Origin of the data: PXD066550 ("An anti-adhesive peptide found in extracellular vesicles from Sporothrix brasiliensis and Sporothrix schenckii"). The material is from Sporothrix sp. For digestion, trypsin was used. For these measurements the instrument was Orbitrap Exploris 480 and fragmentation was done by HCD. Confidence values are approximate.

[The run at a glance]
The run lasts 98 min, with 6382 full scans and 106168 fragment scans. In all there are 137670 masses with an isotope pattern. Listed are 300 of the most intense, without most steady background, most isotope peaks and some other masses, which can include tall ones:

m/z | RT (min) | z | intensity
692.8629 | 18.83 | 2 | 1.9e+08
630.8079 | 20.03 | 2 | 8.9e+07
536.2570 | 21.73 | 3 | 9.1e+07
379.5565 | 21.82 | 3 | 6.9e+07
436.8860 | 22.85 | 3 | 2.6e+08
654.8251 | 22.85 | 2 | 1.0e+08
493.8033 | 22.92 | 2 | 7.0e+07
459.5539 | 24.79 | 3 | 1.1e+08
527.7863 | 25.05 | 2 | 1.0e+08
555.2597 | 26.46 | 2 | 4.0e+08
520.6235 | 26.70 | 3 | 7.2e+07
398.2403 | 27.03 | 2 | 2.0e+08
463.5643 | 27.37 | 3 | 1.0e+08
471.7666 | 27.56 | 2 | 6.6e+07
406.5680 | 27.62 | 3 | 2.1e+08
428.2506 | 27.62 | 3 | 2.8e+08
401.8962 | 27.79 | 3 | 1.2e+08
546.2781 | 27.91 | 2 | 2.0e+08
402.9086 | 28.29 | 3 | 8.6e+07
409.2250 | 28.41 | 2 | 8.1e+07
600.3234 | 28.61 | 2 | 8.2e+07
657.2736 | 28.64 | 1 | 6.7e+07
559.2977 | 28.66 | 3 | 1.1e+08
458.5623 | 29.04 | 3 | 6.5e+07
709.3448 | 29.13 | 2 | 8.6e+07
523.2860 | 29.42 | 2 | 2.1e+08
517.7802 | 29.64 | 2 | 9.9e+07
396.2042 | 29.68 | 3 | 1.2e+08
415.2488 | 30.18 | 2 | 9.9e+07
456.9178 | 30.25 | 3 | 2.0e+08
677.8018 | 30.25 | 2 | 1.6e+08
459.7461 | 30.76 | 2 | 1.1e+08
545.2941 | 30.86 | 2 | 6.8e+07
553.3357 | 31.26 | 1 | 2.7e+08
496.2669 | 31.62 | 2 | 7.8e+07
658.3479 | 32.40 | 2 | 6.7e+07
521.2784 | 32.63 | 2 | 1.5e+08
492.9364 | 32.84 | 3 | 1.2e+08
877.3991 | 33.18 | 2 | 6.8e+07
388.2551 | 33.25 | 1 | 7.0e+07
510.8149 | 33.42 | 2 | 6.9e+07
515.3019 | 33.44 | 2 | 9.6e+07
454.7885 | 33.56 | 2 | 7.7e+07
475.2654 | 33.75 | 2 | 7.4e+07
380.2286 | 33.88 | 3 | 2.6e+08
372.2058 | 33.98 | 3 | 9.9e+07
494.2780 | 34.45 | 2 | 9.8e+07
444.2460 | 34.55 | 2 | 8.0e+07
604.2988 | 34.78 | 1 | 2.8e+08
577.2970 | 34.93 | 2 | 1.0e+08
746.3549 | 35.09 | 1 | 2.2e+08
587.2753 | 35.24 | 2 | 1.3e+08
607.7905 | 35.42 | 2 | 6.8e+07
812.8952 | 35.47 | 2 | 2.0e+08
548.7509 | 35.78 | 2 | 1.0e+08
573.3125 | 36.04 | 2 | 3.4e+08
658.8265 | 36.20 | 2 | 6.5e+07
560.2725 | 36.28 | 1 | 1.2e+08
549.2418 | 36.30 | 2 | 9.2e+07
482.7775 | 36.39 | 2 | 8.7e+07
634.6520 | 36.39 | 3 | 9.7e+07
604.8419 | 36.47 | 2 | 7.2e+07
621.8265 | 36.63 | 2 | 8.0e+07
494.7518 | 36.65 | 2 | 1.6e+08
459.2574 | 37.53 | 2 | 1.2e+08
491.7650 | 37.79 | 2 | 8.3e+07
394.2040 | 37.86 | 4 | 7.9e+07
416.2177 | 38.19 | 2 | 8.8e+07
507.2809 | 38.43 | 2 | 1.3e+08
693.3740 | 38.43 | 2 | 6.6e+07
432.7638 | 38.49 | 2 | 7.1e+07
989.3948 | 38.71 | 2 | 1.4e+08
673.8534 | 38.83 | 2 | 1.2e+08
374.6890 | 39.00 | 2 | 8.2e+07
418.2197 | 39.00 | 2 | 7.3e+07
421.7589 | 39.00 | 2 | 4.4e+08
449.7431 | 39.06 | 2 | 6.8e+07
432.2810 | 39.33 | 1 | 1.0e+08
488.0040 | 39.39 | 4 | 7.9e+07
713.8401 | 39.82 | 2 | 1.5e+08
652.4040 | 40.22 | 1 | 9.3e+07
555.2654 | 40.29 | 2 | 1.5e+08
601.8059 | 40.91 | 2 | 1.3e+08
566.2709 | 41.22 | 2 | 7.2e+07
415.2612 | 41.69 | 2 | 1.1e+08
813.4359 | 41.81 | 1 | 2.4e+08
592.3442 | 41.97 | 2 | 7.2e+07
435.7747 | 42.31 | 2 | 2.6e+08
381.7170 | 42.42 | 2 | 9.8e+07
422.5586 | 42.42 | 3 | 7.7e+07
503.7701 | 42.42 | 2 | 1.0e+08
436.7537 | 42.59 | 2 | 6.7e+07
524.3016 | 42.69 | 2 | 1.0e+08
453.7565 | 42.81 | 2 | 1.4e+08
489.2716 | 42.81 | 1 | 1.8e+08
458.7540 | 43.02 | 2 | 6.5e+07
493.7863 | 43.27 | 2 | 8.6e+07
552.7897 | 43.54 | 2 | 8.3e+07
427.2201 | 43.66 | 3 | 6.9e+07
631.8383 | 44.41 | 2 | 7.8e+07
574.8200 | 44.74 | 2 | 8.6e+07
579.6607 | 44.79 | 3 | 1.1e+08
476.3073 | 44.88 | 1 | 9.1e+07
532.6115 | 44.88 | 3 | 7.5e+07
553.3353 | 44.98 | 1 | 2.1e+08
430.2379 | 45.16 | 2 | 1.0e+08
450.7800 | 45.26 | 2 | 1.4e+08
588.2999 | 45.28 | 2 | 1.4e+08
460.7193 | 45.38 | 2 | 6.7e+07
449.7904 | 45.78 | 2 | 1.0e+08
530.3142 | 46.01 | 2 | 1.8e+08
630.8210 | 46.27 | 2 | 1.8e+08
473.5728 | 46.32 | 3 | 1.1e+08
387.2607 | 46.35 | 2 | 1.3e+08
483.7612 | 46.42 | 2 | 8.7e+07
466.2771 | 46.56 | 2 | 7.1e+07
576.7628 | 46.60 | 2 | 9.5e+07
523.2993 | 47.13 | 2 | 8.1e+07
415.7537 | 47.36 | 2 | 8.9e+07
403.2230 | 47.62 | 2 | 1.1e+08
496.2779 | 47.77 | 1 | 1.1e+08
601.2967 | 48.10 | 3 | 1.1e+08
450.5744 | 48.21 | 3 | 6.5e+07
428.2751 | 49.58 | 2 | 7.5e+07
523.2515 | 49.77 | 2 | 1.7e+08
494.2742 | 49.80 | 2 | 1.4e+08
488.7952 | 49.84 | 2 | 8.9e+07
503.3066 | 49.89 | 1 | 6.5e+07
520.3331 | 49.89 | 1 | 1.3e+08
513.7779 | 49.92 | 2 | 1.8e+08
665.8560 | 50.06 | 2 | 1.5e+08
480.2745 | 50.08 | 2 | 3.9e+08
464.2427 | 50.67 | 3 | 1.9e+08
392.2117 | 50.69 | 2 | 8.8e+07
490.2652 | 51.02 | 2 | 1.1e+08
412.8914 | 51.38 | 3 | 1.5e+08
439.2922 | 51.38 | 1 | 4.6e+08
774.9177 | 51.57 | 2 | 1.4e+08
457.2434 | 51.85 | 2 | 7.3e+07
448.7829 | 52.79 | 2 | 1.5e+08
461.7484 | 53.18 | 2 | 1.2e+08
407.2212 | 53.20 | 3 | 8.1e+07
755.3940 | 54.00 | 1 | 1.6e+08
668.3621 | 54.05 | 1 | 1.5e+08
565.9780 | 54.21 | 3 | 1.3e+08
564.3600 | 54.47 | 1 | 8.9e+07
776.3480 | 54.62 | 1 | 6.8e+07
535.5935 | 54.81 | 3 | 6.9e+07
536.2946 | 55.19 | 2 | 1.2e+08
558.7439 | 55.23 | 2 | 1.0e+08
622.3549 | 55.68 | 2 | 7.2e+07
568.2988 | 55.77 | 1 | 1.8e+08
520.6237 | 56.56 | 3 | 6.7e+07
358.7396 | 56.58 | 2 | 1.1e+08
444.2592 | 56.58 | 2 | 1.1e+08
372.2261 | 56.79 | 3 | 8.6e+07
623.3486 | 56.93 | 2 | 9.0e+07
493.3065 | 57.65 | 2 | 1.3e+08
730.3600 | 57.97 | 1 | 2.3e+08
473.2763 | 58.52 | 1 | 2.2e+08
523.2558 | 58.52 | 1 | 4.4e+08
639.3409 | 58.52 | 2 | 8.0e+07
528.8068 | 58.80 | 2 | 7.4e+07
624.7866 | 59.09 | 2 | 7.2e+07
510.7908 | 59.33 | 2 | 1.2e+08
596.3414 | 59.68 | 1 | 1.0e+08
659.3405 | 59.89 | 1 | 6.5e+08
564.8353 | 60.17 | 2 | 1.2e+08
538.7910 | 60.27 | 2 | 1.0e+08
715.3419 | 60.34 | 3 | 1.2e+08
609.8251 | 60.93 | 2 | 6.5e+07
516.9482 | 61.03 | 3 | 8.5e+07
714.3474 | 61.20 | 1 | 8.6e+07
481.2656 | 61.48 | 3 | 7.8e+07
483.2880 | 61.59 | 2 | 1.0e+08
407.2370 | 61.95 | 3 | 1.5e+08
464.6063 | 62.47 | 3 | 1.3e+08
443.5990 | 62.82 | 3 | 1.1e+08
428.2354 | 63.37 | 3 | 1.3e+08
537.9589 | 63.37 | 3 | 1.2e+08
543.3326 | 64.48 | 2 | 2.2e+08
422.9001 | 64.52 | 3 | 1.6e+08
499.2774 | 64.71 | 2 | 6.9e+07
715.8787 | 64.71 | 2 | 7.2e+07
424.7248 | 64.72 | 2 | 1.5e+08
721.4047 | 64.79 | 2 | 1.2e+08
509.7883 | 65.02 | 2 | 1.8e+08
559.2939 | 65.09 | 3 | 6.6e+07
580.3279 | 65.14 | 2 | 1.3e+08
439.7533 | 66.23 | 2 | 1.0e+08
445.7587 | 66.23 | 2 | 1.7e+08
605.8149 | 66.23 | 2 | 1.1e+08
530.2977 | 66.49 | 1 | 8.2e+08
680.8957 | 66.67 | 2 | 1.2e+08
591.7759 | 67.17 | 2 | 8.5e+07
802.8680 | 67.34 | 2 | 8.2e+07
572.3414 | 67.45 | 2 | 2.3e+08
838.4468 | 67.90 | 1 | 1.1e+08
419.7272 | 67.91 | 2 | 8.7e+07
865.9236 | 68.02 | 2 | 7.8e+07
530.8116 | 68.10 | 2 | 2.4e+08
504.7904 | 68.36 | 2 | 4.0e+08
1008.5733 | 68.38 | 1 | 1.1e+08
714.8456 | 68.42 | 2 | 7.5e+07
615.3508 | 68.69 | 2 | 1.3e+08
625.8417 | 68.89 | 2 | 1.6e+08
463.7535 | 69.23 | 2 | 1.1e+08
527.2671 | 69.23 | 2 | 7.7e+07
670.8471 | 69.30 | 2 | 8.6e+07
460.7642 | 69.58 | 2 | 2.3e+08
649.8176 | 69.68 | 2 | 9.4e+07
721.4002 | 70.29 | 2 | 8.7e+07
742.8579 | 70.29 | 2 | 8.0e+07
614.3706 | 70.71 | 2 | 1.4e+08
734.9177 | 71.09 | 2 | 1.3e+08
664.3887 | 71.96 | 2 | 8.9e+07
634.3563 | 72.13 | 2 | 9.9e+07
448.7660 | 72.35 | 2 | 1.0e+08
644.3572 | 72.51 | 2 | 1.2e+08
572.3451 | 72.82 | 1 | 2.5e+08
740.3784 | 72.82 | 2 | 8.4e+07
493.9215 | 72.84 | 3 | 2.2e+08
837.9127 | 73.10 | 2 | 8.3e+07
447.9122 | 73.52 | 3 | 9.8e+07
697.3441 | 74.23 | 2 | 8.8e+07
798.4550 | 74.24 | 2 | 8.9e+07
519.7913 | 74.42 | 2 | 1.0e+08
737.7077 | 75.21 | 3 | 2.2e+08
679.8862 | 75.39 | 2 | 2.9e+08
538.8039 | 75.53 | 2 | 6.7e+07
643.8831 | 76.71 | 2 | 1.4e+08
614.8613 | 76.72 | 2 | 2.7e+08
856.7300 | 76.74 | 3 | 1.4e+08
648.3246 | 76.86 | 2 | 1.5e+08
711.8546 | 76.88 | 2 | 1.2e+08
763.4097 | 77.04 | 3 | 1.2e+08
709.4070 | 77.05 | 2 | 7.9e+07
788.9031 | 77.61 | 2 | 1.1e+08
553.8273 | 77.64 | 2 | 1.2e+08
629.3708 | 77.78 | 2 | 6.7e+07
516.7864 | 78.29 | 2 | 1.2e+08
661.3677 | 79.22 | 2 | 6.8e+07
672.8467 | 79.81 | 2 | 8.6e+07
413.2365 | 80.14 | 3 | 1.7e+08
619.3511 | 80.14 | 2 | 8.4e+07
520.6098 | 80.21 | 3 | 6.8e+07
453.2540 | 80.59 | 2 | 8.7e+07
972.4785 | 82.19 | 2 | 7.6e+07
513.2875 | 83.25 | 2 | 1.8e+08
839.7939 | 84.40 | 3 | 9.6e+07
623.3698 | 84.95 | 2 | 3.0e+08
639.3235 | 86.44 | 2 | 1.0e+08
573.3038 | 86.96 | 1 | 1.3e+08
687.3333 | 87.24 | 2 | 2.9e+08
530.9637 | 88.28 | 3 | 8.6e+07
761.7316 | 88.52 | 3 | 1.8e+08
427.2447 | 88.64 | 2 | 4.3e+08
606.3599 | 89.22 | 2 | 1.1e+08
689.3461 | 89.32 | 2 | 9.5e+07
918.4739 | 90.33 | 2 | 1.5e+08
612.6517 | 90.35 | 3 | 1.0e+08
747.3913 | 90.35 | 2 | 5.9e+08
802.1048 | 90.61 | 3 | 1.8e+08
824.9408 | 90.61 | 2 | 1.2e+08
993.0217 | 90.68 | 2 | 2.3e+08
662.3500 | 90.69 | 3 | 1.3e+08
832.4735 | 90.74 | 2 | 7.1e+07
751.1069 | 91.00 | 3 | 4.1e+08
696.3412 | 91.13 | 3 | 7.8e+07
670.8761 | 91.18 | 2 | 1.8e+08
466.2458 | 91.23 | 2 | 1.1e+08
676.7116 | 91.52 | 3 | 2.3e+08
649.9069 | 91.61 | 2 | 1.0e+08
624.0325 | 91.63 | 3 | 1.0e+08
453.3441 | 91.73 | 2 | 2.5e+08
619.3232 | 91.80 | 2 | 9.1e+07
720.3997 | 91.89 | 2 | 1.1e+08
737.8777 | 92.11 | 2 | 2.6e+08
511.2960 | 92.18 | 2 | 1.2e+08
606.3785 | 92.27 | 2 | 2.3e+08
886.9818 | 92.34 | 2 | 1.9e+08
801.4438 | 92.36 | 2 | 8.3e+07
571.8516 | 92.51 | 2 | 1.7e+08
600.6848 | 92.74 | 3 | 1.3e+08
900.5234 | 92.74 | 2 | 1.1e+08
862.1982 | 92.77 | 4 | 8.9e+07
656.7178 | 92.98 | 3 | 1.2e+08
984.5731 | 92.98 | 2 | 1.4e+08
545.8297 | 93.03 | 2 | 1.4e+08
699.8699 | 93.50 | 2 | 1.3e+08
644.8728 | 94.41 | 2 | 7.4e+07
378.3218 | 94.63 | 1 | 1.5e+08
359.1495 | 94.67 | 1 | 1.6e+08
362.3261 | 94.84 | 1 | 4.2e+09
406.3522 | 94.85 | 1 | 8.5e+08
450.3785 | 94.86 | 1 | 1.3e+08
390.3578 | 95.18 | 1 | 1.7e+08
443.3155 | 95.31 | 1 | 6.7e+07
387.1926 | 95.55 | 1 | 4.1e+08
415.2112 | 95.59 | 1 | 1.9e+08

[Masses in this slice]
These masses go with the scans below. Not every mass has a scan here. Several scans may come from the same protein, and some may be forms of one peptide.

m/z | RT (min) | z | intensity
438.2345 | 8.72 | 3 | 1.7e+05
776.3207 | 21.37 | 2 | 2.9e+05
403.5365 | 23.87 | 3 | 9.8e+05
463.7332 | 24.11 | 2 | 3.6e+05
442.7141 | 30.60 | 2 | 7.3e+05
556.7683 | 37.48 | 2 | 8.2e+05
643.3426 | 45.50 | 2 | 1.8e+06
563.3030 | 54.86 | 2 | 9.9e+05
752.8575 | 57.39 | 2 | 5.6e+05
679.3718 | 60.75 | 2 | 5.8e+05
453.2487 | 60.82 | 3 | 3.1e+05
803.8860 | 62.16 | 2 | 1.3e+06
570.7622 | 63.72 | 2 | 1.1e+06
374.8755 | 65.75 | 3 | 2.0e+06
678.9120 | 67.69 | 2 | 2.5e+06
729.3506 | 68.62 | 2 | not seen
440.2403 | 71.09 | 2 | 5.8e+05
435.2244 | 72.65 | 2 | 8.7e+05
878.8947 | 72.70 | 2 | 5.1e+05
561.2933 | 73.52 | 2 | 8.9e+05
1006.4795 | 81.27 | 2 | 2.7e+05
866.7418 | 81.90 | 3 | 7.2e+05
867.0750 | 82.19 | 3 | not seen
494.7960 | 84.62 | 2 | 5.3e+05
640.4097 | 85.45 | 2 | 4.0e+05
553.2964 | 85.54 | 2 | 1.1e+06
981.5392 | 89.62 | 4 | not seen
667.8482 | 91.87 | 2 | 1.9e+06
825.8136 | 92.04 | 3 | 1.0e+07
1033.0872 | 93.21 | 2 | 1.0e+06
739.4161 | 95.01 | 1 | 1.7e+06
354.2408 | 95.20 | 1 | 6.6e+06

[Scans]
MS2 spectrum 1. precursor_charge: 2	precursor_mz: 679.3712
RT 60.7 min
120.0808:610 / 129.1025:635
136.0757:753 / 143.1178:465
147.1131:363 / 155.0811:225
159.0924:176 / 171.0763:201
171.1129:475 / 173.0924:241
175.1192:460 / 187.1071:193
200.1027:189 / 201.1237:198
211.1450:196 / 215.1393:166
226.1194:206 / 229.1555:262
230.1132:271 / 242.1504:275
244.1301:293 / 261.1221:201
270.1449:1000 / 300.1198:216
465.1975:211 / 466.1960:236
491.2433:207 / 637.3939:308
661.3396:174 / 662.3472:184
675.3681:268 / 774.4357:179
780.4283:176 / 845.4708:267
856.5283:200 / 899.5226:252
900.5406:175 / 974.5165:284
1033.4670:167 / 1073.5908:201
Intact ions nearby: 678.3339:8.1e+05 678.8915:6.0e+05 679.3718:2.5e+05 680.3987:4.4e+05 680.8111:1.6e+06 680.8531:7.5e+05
Top hit: AALQEAVAISEQK, 90%
From: DNA helicase (SWR1, A0ABP0CC05, Sporothrix eucalyptigena)
Annotated peaks: y1-H2O+ (129.1025); y1+ (147.1131); y4+ (491.2433); y6+ (675.3681); y7+ (774.4357); y8+ (845.4708); y9+ (974.5165)

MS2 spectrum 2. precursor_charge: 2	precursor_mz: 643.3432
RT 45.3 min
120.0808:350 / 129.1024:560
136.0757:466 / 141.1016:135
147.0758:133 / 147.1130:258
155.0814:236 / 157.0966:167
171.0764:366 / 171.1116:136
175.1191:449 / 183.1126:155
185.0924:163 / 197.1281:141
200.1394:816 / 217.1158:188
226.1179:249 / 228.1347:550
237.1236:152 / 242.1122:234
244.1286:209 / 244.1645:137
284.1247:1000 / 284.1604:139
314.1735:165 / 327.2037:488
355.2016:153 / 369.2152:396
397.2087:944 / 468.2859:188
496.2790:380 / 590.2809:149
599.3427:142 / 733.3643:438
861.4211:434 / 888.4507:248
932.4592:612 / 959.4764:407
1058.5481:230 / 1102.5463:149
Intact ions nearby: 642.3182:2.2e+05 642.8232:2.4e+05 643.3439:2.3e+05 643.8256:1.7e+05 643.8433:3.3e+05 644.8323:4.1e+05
Top hit: NLVAGLQANEEK, 90%
From: fumarate hydratase (FUM1, A0ABP0CTE0, Sporothrix eucalyptigena)
Annotated peaks: y1-H2O+ (129.1024); y1+ (147.1130); a2+ (200.1394); b2+ (228.1347); b3+ (327.2037); y5+ (590.2809); y8+ (888.4507); y9+ (959.4764); y10+ (1058.5481)

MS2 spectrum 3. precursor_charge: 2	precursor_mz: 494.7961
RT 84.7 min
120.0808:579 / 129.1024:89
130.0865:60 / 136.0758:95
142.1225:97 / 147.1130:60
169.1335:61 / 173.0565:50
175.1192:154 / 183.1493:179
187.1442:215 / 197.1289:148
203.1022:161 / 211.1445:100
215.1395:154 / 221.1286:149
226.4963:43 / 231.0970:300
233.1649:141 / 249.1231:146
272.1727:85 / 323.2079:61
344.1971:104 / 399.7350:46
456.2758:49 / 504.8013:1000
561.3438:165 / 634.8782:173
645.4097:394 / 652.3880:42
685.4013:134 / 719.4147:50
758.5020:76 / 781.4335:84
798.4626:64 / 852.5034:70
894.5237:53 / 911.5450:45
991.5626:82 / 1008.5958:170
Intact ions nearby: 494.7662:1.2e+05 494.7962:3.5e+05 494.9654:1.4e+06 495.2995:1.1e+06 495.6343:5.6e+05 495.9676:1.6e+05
Top hit: TEIPFLLR, 40%
From: DNA helicase (SWR1, A0ABP0CC05, Sporothrix eucalyptigena), if the peptide is right
Annotated peaks: imm. F (120.0808); y1+ (175.1192); a2+ (203.1022); b2+ (231.0970); y5++ (323.2079); y5+ (645.4097)

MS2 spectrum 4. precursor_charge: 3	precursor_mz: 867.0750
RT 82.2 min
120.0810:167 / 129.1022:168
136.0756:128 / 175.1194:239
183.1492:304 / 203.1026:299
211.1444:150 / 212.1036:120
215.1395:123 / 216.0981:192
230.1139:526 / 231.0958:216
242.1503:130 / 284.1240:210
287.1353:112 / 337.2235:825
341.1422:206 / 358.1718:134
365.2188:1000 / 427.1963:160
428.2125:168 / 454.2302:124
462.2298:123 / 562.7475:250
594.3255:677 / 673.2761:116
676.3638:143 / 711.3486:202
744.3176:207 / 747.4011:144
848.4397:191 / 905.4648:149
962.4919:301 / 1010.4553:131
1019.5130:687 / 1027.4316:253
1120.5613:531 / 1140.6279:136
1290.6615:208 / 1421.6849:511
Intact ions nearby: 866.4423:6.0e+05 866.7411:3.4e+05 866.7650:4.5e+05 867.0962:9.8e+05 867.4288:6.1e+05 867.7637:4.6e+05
Top hit: TESDAFGEIQVPADKYWGAQTER isolated at M+1, 55%
From: fumarate hydratase (FUM1, A0ABP0CTE0, Sporothrix eucalyptigena), if the peptide is right
Annotated peaks: imm. F (120.0810); imm. Y (136.0756); y1+ (175.1194); a2+ (203.1026); b2+ (231.0958); int(PAD) (284.1240); y2-NH3+ (287.1353); int(GAQT) (358.1718); int(GEIQ) (428.2125); y12++ (711.3486); y8+ (1010.4553); y9-H2O+ (1120.5613); y12+ (1421.6849)

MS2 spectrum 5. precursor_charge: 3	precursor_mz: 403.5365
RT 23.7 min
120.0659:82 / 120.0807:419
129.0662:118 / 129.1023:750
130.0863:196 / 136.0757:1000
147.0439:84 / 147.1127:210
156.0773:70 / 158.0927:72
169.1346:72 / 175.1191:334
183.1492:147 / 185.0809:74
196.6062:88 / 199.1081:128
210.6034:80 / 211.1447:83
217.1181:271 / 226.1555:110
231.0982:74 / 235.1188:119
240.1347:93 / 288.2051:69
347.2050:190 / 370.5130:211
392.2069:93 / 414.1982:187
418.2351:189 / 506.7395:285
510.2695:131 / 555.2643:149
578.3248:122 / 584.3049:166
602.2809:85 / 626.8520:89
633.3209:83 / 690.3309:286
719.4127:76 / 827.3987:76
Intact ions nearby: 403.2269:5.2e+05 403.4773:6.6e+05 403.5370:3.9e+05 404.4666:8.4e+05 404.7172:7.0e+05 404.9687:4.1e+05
Top hit: VPGGAHGGSWGAR, 99%
From: a variant or close relative of Mannosyl-oligosaccharide glucosidase (CWH41, A0ABP0BYY7, Sporothrix eucalyptigena)
Annotated peaks: y1-NH3+ (158.0927); a2+ (169.1346); y1+ (175.1191); a3+ (226.1555); y12+++ (370.5130); y8++ (414.1982); y11++ (506.7395); y12++ (555.2643); b8+ (633.3209); y7+ (690.3309); y8+ (827.3987)

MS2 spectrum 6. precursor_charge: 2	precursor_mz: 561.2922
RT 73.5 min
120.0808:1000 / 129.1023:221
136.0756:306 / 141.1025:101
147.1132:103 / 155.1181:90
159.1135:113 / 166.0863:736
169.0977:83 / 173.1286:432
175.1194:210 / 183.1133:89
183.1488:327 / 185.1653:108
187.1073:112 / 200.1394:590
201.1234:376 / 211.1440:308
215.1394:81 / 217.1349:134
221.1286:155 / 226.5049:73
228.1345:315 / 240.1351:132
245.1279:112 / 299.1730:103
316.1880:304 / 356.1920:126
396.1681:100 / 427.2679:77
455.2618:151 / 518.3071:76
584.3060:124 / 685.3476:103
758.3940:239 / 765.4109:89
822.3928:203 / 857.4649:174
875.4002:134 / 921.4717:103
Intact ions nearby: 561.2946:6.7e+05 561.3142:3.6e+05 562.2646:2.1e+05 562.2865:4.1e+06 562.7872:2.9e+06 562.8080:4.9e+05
Top hit: SLVSGLM[Oxidation]WGR, 90%
From: Mannosyl-oligosaccharide glucosidase (CWH41, A0ABP0BYY7, Sporothrix eucalyptigena)
Annotated peaks: a2+ (173.1286); y1+ (175.1194); b2-H2O+ (183.1133); b2+ (201.1234); y7-CH4SO+ (758.3940); y7+ (822.3928); y8-CH4SO+ (857.4649); y8+ (921.4717)

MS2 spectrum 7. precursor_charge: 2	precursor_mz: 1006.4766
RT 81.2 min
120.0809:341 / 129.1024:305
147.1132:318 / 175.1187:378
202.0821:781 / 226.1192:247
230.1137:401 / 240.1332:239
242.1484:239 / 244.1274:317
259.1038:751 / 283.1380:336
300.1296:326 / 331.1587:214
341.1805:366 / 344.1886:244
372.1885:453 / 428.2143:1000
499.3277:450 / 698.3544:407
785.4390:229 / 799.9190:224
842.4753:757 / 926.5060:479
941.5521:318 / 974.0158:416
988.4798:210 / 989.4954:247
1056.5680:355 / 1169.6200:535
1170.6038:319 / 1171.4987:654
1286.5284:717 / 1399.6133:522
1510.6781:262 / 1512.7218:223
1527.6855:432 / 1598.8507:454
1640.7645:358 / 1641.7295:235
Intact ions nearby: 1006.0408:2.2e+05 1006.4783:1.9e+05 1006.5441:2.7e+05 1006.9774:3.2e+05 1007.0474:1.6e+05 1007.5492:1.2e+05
Top hit: NSGILQLDGFQQEDYER, 99%
From: FACT complex subunit POB3 (POB3, A0ABP0CJ58, Sporothrix eucalyptigena)
Annotated peaks: imm. F (120.0809); y1+ (175.1187); b2+ (202.0821); b3+ (259.1038); b4+ (372.1885); y9+ (1171.4987); y10+ (1286.5284); y11+ (1399.6133); y12+ (1527.6855); y13+ (1640.7645)

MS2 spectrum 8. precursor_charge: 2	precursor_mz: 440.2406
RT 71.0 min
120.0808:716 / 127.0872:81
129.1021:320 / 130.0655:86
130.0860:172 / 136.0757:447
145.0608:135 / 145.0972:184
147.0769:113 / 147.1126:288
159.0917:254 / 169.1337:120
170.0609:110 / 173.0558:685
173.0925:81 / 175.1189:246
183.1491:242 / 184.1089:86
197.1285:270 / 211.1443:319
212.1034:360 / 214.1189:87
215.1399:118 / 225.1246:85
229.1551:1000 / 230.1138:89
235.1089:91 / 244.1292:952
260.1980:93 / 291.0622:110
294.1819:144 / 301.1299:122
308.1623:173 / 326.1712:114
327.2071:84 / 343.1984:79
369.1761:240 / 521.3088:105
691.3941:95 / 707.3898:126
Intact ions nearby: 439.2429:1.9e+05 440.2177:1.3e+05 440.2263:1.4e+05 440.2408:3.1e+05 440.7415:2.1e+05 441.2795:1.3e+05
Top hit: ATWNLFK, 95%
From: Major facilitator superfamily (MFS) profile domain-containing protein (SEUCBS140593_009434, A0ABP0CWF3, Sporothrix eucalyptigena)
Annotated peaks: imm. F (120.0808); y1-H2O+ (129.1021); y1-NH3+ (130.0860); a2+ (145.0972); y1+ (147.1126); imm. W (159.0917); b2+ (173.0925); y2+ (294.1819); y4+ (521.3088); y5+ (707.3898)

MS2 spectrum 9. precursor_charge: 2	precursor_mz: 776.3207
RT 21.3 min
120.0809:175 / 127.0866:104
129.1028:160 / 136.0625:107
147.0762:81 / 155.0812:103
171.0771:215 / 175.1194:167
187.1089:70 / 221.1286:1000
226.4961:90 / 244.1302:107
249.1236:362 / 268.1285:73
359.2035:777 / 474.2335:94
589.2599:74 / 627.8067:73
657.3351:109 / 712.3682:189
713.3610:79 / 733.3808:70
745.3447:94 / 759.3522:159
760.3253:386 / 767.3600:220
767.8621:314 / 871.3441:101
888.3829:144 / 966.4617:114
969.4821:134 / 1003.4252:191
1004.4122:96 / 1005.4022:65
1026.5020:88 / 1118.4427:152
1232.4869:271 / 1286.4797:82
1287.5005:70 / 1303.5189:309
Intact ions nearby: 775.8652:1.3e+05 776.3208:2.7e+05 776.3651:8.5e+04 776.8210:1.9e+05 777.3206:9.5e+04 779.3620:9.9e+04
Top hit: TFANDDQGNDDPSR, 99%
From: Transcription initiation factor IIB (SUA7, A0ABP0DM55, Sporothrix epigloea)
Annotated peaks: imm. F (120.0809); y1+ (175.1194); a2+ (221.1286); b2+ (249.1236); y3+ (359.2035); y4+ (474.2335); y5+ (589.2599); y7+ (760.3253); y8+ (888.3829); y10+ (1118.4427); y11+ (1232.4869); y12-NH3+ (1286.4797); y12+ (1303.5189)

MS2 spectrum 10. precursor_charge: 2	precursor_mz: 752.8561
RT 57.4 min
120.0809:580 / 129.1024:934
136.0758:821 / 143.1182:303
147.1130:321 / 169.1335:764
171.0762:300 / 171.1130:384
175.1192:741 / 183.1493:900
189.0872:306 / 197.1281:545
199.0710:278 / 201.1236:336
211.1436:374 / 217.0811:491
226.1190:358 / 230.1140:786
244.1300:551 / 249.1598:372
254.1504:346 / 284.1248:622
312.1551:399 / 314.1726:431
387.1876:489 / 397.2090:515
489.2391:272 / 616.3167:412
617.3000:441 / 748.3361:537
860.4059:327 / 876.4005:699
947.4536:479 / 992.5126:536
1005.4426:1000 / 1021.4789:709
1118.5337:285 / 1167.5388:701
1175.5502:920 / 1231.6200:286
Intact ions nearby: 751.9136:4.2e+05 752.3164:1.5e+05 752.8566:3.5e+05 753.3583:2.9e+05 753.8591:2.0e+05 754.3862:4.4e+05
Top hit: DTLGLQ[Deamidated]QMQNEAR, 98%
From: Pre-rRNA-processing protein esf1 (ESF1, A0ABP0C803, Sporothrix eucalyptigena)
Annotated peaks: y1+ (175.1192); a2+ (189.0872); b2-H2O+ (199.0710); b2+ (217.0811); b3-H2O+ (312.1551); b4+ (387.1876); y4+ (489.2391); y5+ (617.3000); y6+ (748.3361); y7+ (876.4005); y8+ (1005.4426); y9+ (1118.5337); y10+ (1175.5502)

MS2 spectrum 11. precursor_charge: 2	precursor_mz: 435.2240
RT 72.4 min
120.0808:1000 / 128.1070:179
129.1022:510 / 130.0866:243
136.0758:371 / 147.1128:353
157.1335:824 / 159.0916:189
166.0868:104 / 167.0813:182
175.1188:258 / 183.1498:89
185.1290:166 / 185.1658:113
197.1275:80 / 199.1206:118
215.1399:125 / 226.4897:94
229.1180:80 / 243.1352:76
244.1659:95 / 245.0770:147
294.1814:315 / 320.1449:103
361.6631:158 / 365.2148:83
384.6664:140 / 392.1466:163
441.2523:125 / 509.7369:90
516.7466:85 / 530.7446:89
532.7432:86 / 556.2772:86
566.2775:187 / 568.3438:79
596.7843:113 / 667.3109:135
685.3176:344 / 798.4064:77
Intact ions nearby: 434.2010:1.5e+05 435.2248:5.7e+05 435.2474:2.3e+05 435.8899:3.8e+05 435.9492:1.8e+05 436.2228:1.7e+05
Top hit: ALEDFFK, 99%
From: FACT complex subunit POB3 (POB3, A0ABP0CJ58, Sporothrix eucalyptigena)
Annotated peaks: imm. F (120.0808); y1-H2O+ (129.1022); y1-NH3+ (130.0866); y1+ (147.1128); a2+ (157.1335); b2+ (185.1290); int(LE-CO) (215.1399); int(LE) (243.1352); int(ED) (245.0770); y2+ (294.1814); int(EDF) (392.1466); y3+ (441.2523); y4+ (556.2772); y5-H2O+ (667.3109); y5+ (685.3176); y6+ (798.4064)

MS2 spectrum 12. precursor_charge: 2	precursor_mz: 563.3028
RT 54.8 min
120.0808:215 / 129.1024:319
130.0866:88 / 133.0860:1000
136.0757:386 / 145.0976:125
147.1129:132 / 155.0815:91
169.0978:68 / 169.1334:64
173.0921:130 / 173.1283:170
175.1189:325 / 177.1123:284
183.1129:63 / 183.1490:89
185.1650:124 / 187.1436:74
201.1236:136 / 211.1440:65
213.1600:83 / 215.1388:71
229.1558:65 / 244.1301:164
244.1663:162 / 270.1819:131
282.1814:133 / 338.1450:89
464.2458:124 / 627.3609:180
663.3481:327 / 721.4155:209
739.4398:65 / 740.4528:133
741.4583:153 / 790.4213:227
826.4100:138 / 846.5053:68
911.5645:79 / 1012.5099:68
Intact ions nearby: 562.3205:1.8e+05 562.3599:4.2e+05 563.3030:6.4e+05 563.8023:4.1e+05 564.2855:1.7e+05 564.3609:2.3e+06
Top hit: ISVYPSQFGK, 99%
From: Pre-rRNA-processing protein esf1 (ESF1, A0ABP0C803, Sporothrix eucalyptigena)
Annotated peaks: imm. F (120.0808); y1-H2O+ (129.1024); y1-NH3+ (130.0866); imm. Y (136.0757); y1+ (147.1129); a2+ (173.1283); b2-H2O+ (183.1129); b2+ (201.1236); b3-H2O+ (282.1814); y6+ (663.3481); y7+ (826.4100); y9+ (1012.5099)

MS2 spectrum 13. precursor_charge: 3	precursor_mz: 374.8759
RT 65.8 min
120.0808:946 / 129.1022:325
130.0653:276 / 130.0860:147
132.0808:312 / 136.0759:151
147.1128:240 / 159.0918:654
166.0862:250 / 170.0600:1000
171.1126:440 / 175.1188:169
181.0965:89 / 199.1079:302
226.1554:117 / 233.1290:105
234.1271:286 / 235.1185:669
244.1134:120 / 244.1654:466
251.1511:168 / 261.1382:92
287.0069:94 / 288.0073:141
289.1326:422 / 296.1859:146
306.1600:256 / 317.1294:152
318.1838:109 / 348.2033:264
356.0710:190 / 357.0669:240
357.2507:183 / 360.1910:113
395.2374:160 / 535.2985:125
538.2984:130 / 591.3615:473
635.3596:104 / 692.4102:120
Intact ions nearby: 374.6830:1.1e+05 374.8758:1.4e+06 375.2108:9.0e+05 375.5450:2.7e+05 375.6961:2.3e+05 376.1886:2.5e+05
Top hit: WFPTPHLPK, 99%
From: Uncharacterized protein (SEUCBS140593_004011, A0ABP0BJV5, Sporothrix eucalyptigena)
Annotated peaks: imm. F (120.0808); y1-H2O+ (129.1022); y1-NH3+ (130.0860); y1+ (147.1128); imm. W (159.0918); y2-H2O+ (226.1554); y2+ (244.1654); y5++ (296.1859); a2+ (306.1600); int(PHL) (348.2033); y3+ (357.2507); y7++ (395.2374); y5+ (591.3615); y6+ (692.4102)

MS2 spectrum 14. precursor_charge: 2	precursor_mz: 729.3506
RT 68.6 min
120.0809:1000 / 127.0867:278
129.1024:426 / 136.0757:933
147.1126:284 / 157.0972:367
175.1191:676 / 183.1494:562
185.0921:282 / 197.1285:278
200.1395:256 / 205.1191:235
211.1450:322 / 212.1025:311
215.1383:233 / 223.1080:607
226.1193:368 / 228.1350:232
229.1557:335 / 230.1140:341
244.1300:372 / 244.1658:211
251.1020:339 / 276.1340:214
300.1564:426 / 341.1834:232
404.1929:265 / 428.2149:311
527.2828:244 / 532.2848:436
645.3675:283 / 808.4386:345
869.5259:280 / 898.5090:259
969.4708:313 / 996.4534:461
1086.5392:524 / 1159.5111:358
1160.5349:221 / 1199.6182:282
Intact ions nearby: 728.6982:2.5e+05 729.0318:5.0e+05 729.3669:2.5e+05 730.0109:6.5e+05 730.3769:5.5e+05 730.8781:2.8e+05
Top hit: SPLYGTAENYWR isolated at M+1, 75%
From: Mannosyl-oligosaccharide glucosidase (CWH41, A0ABP0BYY7, Sporothrix eucalyptigena), if the peptide is right
Annotated peaks: imm. Y (136.0757); a2+ (157.0972); y1+ (175.1191); b2+ (185.0921); int(GTA-H2O) (212.1025); int(GTA) (230.1140); y8+ (996.4534); y9+ (1159.5111)

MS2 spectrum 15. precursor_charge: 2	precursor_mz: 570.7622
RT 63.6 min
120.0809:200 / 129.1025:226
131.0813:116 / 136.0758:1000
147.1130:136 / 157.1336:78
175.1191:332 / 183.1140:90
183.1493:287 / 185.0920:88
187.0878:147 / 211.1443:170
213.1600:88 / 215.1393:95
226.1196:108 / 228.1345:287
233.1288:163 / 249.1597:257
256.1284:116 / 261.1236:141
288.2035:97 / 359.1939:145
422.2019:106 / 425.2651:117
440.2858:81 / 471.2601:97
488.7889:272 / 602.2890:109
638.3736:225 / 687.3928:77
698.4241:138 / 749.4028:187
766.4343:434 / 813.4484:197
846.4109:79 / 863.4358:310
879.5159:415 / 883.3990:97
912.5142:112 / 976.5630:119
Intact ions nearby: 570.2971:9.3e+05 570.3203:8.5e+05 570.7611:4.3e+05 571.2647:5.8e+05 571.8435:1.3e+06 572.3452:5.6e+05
Top hit: AWDFSC[Carbamidomethyl]AVGK, 55%
From: GH16 domain-containing protein (SEPCBS119000_004090, A0ABP0DQA3, Sporothrix epigloea), if the peptide is right
Annotated peaks: imm. F (120.0809); y1-H2O+ (129.1025); y1+ (147.1130); y8+ (883.3990)

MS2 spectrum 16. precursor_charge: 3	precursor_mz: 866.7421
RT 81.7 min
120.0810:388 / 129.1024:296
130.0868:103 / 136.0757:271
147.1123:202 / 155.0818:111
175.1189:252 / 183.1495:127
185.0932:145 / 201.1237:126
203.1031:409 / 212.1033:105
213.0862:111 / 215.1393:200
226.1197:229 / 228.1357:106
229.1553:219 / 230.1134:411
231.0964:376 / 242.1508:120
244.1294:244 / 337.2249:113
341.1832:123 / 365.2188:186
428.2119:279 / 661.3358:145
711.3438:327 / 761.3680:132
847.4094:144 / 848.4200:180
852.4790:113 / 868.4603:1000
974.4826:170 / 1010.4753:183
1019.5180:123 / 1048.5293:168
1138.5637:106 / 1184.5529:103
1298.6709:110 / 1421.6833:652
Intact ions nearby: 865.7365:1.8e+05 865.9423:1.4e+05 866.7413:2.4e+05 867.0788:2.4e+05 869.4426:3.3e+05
Top hit: TESDAFGEIQVPADKYWGAQTER, 90%
From: fumarate hydratase (FUM1, A0ABP0CTE0, Sporothrix eucalyptigena)
Annotated peaks: imm. F (120.0810); imm. Y (136.0757); y1+ (175.1189); a2+ (203.1031); int(QT-H2O) (212.1033); b2-H2O+ (213.0862); int(QV) (228.1357); int(QT) (230.1134); b2+ (231.0964); int(IQ) (242.1508); int(DK) (244.1294); int(GEIQ) (428.2119); y6+ (661.3358); y12++ (711.3438); y7+ (847.4094); y17++ (974.4826); y8+ (1010.4753); y9+ (1138.5637); y21++ (1184.5529); y12+ (1421.6833)

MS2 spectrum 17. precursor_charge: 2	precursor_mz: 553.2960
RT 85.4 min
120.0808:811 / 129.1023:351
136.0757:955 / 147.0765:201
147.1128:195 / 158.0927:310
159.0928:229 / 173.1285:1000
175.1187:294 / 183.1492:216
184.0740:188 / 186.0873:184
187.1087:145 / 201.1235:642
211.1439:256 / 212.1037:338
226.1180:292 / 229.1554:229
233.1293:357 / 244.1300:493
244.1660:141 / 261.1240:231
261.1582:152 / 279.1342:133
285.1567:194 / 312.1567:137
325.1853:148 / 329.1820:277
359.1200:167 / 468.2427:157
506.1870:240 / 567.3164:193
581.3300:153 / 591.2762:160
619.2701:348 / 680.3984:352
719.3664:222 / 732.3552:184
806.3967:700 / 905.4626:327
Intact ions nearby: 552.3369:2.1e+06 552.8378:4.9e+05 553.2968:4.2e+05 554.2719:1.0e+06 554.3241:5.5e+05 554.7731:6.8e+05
Relative to scan 6, this peptide measures about 15.99 Da lighter. The peaks in common include that scan's b2+ and y1+. Moved by the same mass: scan 6's y7+ to 806.3967, y8+ to 905.4626.
Top hit: SLVSGLMWGR, 90%
From: Mannosyl-oligosaccharide glucosidase (CWH41, A0ABP0BYY7, Sporothrix eucalyptigena)
Annotated peaks: y1-NH3+ (158.0927); imm. W (159.0928); a2+ (173.1285); y1+ (175.1187); b2+ (201.1235); int(VSG-H2O) (226.1180); int(VSG) (244.1300); y6+ (719.3664); y7+ (806.3967); y8+ (905.4626)

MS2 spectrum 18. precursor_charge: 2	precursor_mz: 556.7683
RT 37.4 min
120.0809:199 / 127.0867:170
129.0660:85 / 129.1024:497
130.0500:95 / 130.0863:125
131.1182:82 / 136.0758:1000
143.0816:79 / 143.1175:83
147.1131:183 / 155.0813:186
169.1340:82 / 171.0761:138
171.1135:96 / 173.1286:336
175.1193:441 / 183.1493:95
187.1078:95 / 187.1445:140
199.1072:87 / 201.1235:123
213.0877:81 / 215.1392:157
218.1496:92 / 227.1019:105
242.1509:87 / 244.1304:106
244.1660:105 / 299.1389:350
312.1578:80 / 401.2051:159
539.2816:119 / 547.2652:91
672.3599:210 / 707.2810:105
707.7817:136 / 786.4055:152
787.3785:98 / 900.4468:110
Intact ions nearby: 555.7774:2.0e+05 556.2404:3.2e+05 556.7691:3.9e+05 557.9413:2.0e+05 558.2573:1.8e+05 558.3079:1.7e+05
Top hit: YYNPELDAK, 99%
From: Major facilitator superfamily (MFS) profile domain-containing protein (SEUCBS140593_009434, A0ABP0CWF3, Sporothrix eucalyptigena)
Annotated peaks: y1-H2O+ (129.1024); y1-NH3+ (130.0863); imm. Y (136.0758); y1+ (147.1131); y2-NH3+ (201.1235); y2+ (218.1496); a2+ (299.1389); y6+ (672.3599); y7+ (786.4055)

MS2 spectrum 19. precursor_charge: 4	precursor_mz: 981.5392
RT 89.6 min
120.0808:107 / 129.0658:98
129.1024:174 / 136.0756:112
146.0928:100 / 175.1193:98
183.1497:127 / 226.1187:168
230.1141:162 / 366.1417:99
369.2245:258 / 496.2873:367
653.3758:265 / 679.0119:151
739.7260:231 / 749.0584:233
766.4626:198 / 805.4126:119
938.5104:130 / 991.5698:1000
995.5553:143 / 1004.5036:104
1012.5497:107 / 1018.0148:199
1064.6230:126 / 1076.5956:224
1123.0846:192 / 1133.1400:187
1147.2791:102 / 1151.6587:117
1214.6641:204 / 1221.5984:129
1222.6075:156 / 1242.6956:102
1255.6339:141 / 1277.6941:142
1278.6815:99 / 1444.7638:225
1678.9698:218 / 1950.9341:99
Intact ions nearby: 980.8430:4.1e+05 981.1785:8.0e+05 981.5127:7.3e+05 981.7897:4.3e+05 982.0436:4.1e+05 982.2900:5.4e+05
Top hit: not identified

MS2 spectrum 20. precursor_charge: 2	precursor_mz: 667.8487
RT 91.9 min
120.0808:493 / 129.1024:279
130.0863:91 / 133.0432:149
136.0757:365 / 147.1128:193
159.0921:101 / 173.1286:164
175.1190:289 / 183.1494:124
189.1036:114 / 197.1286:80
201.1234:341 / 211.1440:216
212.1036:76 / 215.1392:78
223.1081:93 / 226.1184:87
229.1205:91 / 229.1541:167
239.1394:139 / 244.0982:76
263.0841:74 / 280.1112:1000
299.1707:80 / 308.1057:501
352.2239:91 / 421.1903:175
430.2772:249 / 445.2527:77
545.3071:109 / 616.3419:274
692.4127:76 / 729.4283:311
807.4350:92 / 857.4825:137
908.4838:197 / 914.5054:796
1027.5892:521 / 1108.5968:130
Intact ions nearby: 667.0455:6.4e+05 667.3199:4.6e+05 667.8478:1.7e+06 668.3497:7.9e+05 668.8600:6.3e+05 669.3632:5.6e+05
Top hit: C[Carbamidomethyl]FLGQLADLAAR, 99%
From: Homoserine dehydrogenase (HOM6, A0ABP0DNI0, Sporothrix epigloea)
Annotated peaks: imm. F (120.0808); a1+ (133.0432); y1+ (175.1190); int(DL-CO) (201.1234); int(DL) (229.1205); a2+ (280.1112); int(LGQ) (299.1707); b2+ (308.1057); b3+ (421.1903); y4+ (430.2772); y5+ (545.3071); y6+ (616.3419); y7+ (729.4283); y8+ (857.4825); y9+ (914.5054); y10+ (1027.5892)

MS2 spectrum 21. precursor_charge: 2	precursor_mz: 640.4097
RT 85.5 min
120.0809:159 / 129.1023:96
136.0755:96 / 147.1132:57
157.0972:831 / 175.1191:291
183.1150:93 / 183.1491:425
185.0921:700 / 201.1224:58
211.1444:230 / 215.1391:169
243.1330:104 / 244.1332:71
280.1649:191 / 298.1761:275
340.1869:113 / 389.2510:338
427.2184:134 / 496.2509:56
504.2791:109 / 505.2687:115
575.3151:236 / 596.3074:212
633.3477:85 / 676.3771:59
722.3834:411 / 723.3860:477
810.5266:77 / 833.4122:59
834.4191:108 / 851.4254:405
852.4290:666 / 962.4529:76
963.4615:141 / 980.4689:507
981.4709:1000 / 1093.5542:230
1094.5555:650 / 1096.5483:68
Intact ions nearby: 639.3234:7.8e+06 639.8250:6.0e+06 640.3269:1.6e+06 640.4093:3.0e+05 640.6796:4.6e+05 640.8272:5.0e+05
Top hit: ITAALALQPLIR, 90%
From: Nonsense-mediated mRNA decay protein 5 (NMD5, A0ABP0BFI0, Sporothrix eucalyptigena)
Annotated peaks: y1+ (175.1191); b2+ (215.1391); y7+ (810.5266)
Another precursor seems to contribute: SPLEEFADTLR (2+, m/z 639.32): b2+ (185.0921); b3+ (298.1761); y3+ (389.2510); b4+ (427.2184); y4+ (504.2791); y5+ (575.3151); y6+ (722.3834); y7+ (851.4254); y8+ (980.4689); y9+ (1093.5542)

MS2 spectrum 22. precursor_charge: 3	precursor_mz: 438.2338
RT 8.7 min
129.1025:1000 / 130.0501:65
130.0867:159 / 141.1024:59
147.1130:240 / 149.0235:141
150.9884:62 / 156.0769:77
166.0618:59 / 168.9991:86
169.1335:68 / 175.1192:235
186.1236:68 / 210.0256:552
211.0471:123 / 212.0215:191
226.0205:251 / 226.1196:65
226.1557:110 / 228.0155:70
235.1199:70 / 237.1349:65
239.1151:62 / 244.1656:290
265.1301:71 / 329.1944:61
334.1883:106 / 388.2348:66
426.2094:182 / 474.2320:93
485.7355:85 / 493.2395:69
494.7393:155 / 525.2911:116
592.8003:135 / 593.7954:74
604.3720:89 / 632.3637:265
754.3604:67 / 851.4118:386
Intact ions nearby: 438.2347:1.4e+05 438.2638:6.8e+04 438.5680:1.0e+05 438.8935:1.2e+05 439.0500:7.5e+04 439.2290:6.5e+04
Top hit: KPVHPNDHVNR, 99%
From: fumarate hydratase (FUM1, A0ABP0CTE0, Sporothrix eucalyptigena)
Annotated peaks: y1+ (175.1192); b2+ (226.1557); int(PVH) (334.1883); y3+ (388.2348); y7++ (426.2094); y8-H2O++ (485.7355); y8++ (494.7393); y4+ (525.2911); y10++ (592.8003); y6+ (754.3604); y7+ (851.4118)

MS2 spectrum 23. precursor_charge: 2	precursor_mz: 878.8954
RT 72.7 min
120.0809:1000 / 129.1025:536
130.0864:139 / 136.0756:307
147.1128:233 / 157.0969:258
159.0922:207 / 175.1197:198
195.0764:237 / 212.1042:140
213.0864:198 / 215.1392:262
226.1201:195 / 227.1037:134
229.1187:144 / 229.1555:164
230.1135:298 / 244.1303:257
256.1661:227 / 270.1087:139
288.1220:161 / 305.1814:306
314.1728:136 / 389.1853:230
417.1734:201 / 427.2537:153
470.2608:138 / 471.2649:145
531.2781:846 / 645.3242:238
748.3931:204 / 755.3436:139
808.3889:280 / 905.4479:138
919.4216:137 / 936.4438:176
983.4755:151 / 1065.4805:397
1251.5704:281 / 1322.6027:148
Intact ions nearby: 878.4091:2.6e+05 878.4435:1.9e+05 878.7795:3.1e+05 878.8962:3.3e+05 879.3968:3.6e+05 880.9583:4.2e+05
Top hit: ETGFAWEQYNPETGK, 99%
From: Mannosyl-oligosaccharide glucosidase (CWH41, A0ABP0BYY7, Sporothrix eucalyptigena)
Annotated peaks: imm. F (120.0809); y1-H2O+ (129.1025); y1-NH3+ (130.0864); imm. Y (136.0756); y1+ (147.1128); imm. W (159.0922); int(NP) (212.1042); b2-H2O+ (213.0864); int(PE) (227.1037); b3-H2O+ (270.1087); b3+ (288.1220); y3+ (305.1814); b4-H2O+ (417.1734); y5+ (531.2781); y6+ (645.3242); y13-NH3++ (755.3436); y7+ (808.3889); y8-NH3+ (919.4216); y8+ (936.4438); y9+ (1065.4805); y10+ (1251.5704); y11+ (1322.6027)

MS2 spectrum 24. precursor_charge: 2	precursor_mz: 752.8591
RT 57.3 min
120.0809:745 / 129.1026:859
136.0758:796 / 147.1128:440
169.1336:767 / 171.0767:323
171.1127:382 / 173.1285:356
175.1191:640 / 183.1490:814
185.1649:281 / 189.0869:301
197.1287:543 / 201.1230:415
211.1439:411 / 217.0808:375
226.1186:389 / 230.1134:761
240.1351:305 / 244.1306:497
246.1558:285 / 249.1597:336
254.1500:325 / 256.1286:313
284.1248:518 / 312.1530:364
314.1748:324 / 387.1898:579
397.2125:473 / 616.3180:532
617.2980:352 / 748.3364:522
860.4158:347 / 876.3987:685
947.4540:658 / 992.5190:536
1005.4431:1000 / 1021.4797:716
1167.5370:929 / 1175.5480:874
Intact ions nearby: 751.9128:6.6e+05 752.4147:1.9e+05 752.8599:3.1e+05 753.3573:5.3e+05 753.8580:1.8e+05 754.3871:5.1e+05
The same precursor as scan 10 and at about the same time. Shared peaks include scan 10's b2+, b4+, y1+, y5+, y6+, y7+, y8+ and y10+.
Top hit: DTLGLQ[Deamidated]QMQNEAR, 98%
From: Pre-rRNA-processing protein esf1 (ESF1, A0ABP0C803, Sporothrix eucalyptigena)
Annotated peaks: y1+ (175.1191); a2+ (189.0869); b2+ (217.0808); y2+ (246.1558); b3-H2O+ (312.1530); b4+ (387.1898); y5+ (617.2980); y6+ (748.3364); y7+ (876.3987); y8+ (1005.4431); y10+ (1175.5480)

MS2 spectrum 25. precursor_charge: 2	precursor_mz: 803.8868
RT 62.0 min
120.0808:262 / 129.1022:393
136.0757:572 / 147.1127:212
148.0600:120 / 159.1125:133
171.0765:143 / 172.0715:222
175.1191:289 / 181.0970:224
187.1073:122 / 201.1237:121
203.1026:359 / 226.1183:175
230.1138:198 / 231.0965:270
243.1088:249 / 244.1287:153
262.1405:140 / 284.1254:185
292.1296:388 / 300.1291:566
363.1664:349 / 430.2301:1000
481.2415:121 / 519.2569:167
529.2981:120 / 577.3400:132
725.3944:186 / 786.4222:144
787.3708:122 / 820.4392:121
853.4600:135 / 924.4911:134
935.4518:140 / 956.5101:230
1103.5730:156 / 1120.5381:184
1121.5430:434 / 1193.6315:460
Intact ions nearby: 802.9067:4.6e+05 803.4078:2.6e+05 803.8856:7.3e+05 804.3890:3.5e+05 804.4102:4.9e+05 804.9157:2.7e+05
Compared with scan 16, this peptide measures about 991.45 Da lighter. Recurring here: scan 16's b2+. Shifted by that mass: scan 16's y9+ to 147.1127 (y1+ here), y12+ to 430.2301 (y4+ here).
Top hit: TESDAFGEIQVPADK, 99%
From: fumarate hydratase (FUM1, A0ABP0CTE0, Sporothrix eucalyptigena)
Annotated peaks: imm. F (120.0808); y1-H2O+ (129.1022); y1+ (147.1127); a2+ (203.1026); b2+ (231.0965); y2-H2O+ (244.1287); y2+ (262.1405); int(PAD) (284.1254); y4+ (430.2301); y5+ (529.2981); y9+ (956.5101); y10+ (1103.5730)

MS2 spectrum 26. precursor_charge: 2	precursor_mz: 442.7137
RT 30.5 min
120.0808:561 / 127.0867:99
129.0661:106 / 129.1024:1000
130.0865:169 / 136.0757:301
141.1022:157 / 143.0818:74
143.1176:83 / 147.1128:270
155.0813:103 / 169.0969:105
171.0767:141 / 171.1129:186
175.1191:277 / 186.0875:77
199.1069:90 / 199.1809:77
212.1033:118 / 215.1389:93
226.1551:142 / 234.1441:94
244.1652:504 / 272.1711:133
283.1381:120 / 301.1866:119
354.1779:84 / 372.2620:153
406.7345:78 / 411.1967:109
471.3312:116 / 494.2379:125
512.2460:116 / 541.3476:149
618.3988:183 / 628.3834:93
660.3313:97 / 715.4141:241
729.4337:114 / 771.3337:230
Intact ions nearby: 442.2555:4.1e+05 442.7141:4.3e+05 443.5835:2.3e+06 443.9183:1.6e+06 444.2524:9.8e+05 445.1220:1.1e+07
Top hit: IGYDMASK, 98%
From: fumarate hydratase (FUM1, A0ABP0CTE0, Sporothrix eucalyptigena)
Annotated peaks: y1-H2O+ (129.1024); y1-NH3+ (130.0865); imm. Y (136.0757); a2+ (143.1176); y1+ (147.1128); b2+ (171.1129); y2+ (234.1441); y7+ (771.3337)

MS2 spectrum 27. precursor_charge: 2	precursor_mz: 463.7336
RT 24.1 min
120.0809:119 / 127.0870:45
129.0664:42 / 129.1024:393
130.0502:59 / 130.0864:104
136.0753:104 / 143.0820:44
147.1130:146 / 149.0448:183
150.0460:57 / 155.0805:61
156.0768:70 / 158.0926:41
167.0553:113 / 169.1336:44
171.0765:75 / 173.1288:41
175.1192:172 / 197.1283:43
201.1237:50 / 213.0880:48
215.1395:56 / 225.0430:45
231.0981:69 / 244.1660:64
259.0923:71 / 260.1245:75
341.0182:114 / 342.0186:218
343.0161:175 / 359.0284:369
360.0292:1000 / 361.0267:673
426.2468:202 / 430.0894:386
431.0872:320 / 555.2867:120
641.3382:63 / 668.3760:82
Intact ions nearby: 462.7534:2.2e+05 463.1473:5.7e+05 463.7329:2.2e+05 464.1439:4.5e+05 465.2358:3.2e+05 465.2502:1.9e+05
Top hit: EELEGPPR, 90%
From: Pre-rRNA-processing protein esf1 (ESF1, A0ABP0C803, Sporothrix eucalyptigena)
Annotated peaks: y1-NH3+ (158.0926); y1+ (175.1192); a2+ (231.0981); b2+ (259.0923); y4+ (426.2468); y5+ (555.2867); y6+ (668.3760)

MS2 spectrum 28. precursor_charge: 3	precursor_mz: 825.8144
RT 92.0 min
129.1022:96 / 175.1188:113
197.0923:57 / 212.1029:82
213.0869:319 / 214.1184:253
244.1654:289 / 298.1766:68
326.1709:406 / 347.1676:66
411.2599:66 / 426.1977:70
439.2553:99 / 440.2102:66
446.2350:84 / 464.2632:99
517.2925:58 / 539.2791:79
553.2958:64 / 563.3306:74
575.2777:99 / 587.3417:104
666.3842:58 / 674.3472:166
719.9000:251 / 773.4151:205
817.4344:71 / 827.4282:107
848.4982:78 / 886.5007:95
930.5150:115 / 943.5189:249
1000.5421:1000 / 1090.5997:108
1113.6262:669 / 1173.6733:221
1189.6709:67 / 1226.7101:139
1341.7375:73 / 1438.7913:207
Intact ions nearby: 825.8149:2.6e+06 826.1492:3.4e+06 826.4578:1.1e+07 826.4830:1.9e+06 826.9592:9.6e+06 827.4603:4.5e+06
Top hit: [Carbamyl]-LLGHVTIAQGGVLPNIHQNLLPK, 25%
From: Histone H2A (HTA1, A0ABP0D1X3, Sporothrix eucalyptigena), if the peptide is right
Annotated peaks: a1+ (129.1022); y2+ (244.1654); b4+ (464.2632); b10++ (517.2925); b5+ (563.3306); y10++ (587.3417); b8+ (848.4982); b11+ (1090.5997); y10+ (1173.6733); b12+ (1189.6709)

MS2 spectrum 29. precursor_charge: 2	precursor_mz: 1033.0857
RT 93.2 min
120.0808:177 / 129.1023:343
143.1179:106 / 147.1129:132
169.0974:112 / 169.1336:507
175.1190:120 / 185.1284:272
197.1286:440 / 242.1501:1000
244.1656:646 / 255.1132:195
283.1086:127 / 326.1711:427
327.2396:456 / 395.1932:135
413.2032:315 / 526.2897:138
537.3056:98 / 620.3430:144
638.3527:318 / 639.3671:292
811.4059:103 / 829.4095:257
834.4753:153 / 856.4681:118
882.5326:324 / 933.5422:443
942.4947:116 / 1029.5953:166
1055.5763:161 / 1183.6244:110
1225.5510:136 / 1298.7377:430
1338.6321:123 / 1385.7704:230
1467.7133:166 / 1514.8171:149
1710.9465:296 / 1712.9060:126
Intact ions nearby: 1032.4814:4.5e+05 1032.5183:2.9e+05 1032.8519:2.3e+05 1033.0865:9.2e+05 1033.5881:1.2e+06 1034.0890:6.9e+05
Top hit: not identified

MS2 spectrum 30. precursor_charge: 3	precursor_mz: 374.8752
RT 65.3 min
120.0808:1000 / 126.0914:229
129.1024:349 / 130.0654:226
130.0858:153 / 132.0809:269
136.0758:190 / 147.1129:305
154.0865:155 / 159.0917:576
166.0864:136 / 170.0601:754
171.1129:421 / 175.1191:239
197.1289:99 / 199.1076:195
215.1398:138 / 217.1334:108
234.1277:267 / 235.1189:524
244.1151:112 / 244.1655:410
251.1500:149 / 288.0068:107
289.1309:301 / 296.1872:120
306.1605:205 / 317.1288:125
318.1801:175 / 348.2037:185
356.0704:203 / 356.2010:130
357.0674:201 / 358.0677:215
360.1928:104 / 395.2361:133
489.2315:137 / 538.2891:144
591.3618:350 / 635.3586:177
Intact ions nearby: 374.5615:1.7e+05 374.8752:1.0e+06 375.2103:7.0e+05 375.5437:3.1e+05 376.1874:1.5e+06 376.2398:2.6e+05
The same precursor as scan 13. Recurring here: scan 13's y1+, y2+, y5+, y5++ and y7++.
Top hit: WFPTPHLPK, 99%
From: Uncharacterized protein (SEUCBS140593_004011, A0ABP0BJV5, Sporothrix eucalyptigena)
Annotated peaks: imm. F (120.0808); y1-H2O+ (129.1024); y1-NH3+ (130.0858); y1+ (147.1129); imm. W (159.0917); y2+ (244.1655); y5++ (296.1872); a2+ (306.1605); int(PHL) (348.2037); y7++ (395.2361); y5+ (591.3618)

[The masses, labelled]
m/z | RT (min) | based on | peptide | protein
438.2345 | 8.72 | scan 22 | KPVHPNDHVNR | FUM1
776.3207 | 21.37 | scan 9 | TFANDDQGNDDPSR | SUA7
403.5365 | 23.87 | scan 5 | VPGGAHGGSWGAR | a variant or close relative of CWH41
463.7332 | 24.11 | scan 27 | EELEGPPR | ESF1
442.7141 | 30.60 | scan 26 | IGYDMASK | FUM1
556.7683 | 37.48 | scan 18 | YYNPELDAK | Major facilitator superfamily (MFS) profile domain-containing protein (A0ABP0CWF3)
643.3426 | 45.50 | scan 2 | NLVAGLQANEEK | FUM1
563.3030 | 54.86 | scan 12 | ISVYPSQFGK | ESF1
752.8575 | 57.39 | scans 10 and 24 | DTLGLQ[Deamidated]QMQNEAR | ESF1
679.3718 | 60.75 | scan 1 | AALQEAVAISEQK | SWR1
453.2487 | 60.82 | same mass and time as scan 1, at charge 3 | AALQEAVAISEQK | SWR1
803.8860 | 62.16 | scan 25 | TESDAFGEIQVPADK | FUM1
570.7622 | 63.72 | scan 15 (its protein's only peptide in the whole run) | AWDFSC[Carbamidomethyl]AVGK (uncertain) | GH16 domain-containing protein (A0ABP0DQA3), if the peptide is right (rests on one peptide)
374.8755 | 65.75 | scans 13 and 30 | WFPTPHLPK | Uncharacterized protein (A0ABP0BJV5)
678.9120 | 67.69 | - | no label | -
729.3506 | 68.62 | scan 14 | SPLYGTAENYWR isolated at M+1 (uncertain) | CWH41, if the peptide is right
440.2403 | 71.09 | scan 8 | ATWNLFK | Major facilitator superfamily (MFS) profile domain-containing protein (A0ABP0CWF3)
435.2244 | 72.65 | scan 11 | ALEDFFK | POB3
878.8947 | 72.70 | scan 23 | ETGFAWEQYNPETGK | CWH41
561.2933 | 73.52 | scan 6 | SLVSGLM[Oxidation]WGR | CWH41
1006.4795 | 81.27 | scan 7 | NSGILQLDGFQQEDYER | POB3
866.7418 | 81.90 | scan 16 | TESDAFGEIQVPADKYWGAQTER | FUM1
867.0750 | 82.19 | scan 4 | TESDAFGEIQVPADKYWGAQTER isolated at M+1 (uncertain) | FUM1, if the peptide is right
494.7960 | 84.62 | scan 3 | TEIPFLLR (only a guess) | SWR1, if the peptide is right
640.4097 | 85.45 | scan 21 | ITAALALQPLIR | NMD5
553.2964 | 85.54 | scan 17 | SLVSGLMWGR | CWH41
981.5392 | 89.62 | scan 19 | no label | -
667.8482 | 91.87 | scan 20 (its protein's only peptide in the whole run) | C[Carbamidomethyl]FLGQLADLAAR | HOM6 (rests on one peptide)
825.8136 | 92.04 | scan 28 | [Carbamyl]-LLGHVTIAQGGVLPNIHQNLLPK (only a guess) | HTA1, if the peptide is right
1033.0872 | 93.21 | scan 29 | no label | -
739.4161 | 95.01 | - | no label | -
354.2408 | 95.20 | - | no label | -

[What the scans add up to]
- Scans 2, 16, 22, 25 and 26: 5 peptides of fumarate hydratase (FUM1, A0ABP0CTE0, Sporothrix eucalyptigena). These scans cover residues 6-28, 127-137, 389-400 and 419-426 of its 470 residues. Scan 4 may belong here too.
- Scans 5, 6, 17 and 23: 3 peptides of Mannosyl-oligosaccharide glucosidase (CWH41, A0ABP0BYY7, Sporothrix eucalyptigena) or of its close relatives. Scan 14 may belong here too.
- Scans 7 and 11: 2 peptides of FACT complex subunit POB3 (POB3, A0ABP0CJ58, Sporothrix eucalyptigena). These scans cover residues 66-82 and 459-465 of its 577 residues.
- Scans 8 and 18: 2 peptides of Major facilitator superfamily (MFS) profile domain-containing protein (SEUCBS140593_009434, A0ABP0CWF3, Sporothrix eucalyptigena). These scans cover residues 93-99 and 592-600 of its 686 residues.
- Scans 10, 12, 24 and 27: 3 peptides of Pre-rRNA-processing protein esf1 (ESF1, A0ABP0C803, Sporothrix eucalyptigena). These scans cover residues 207-216, 222-229 and 696-708 of its 755 residues.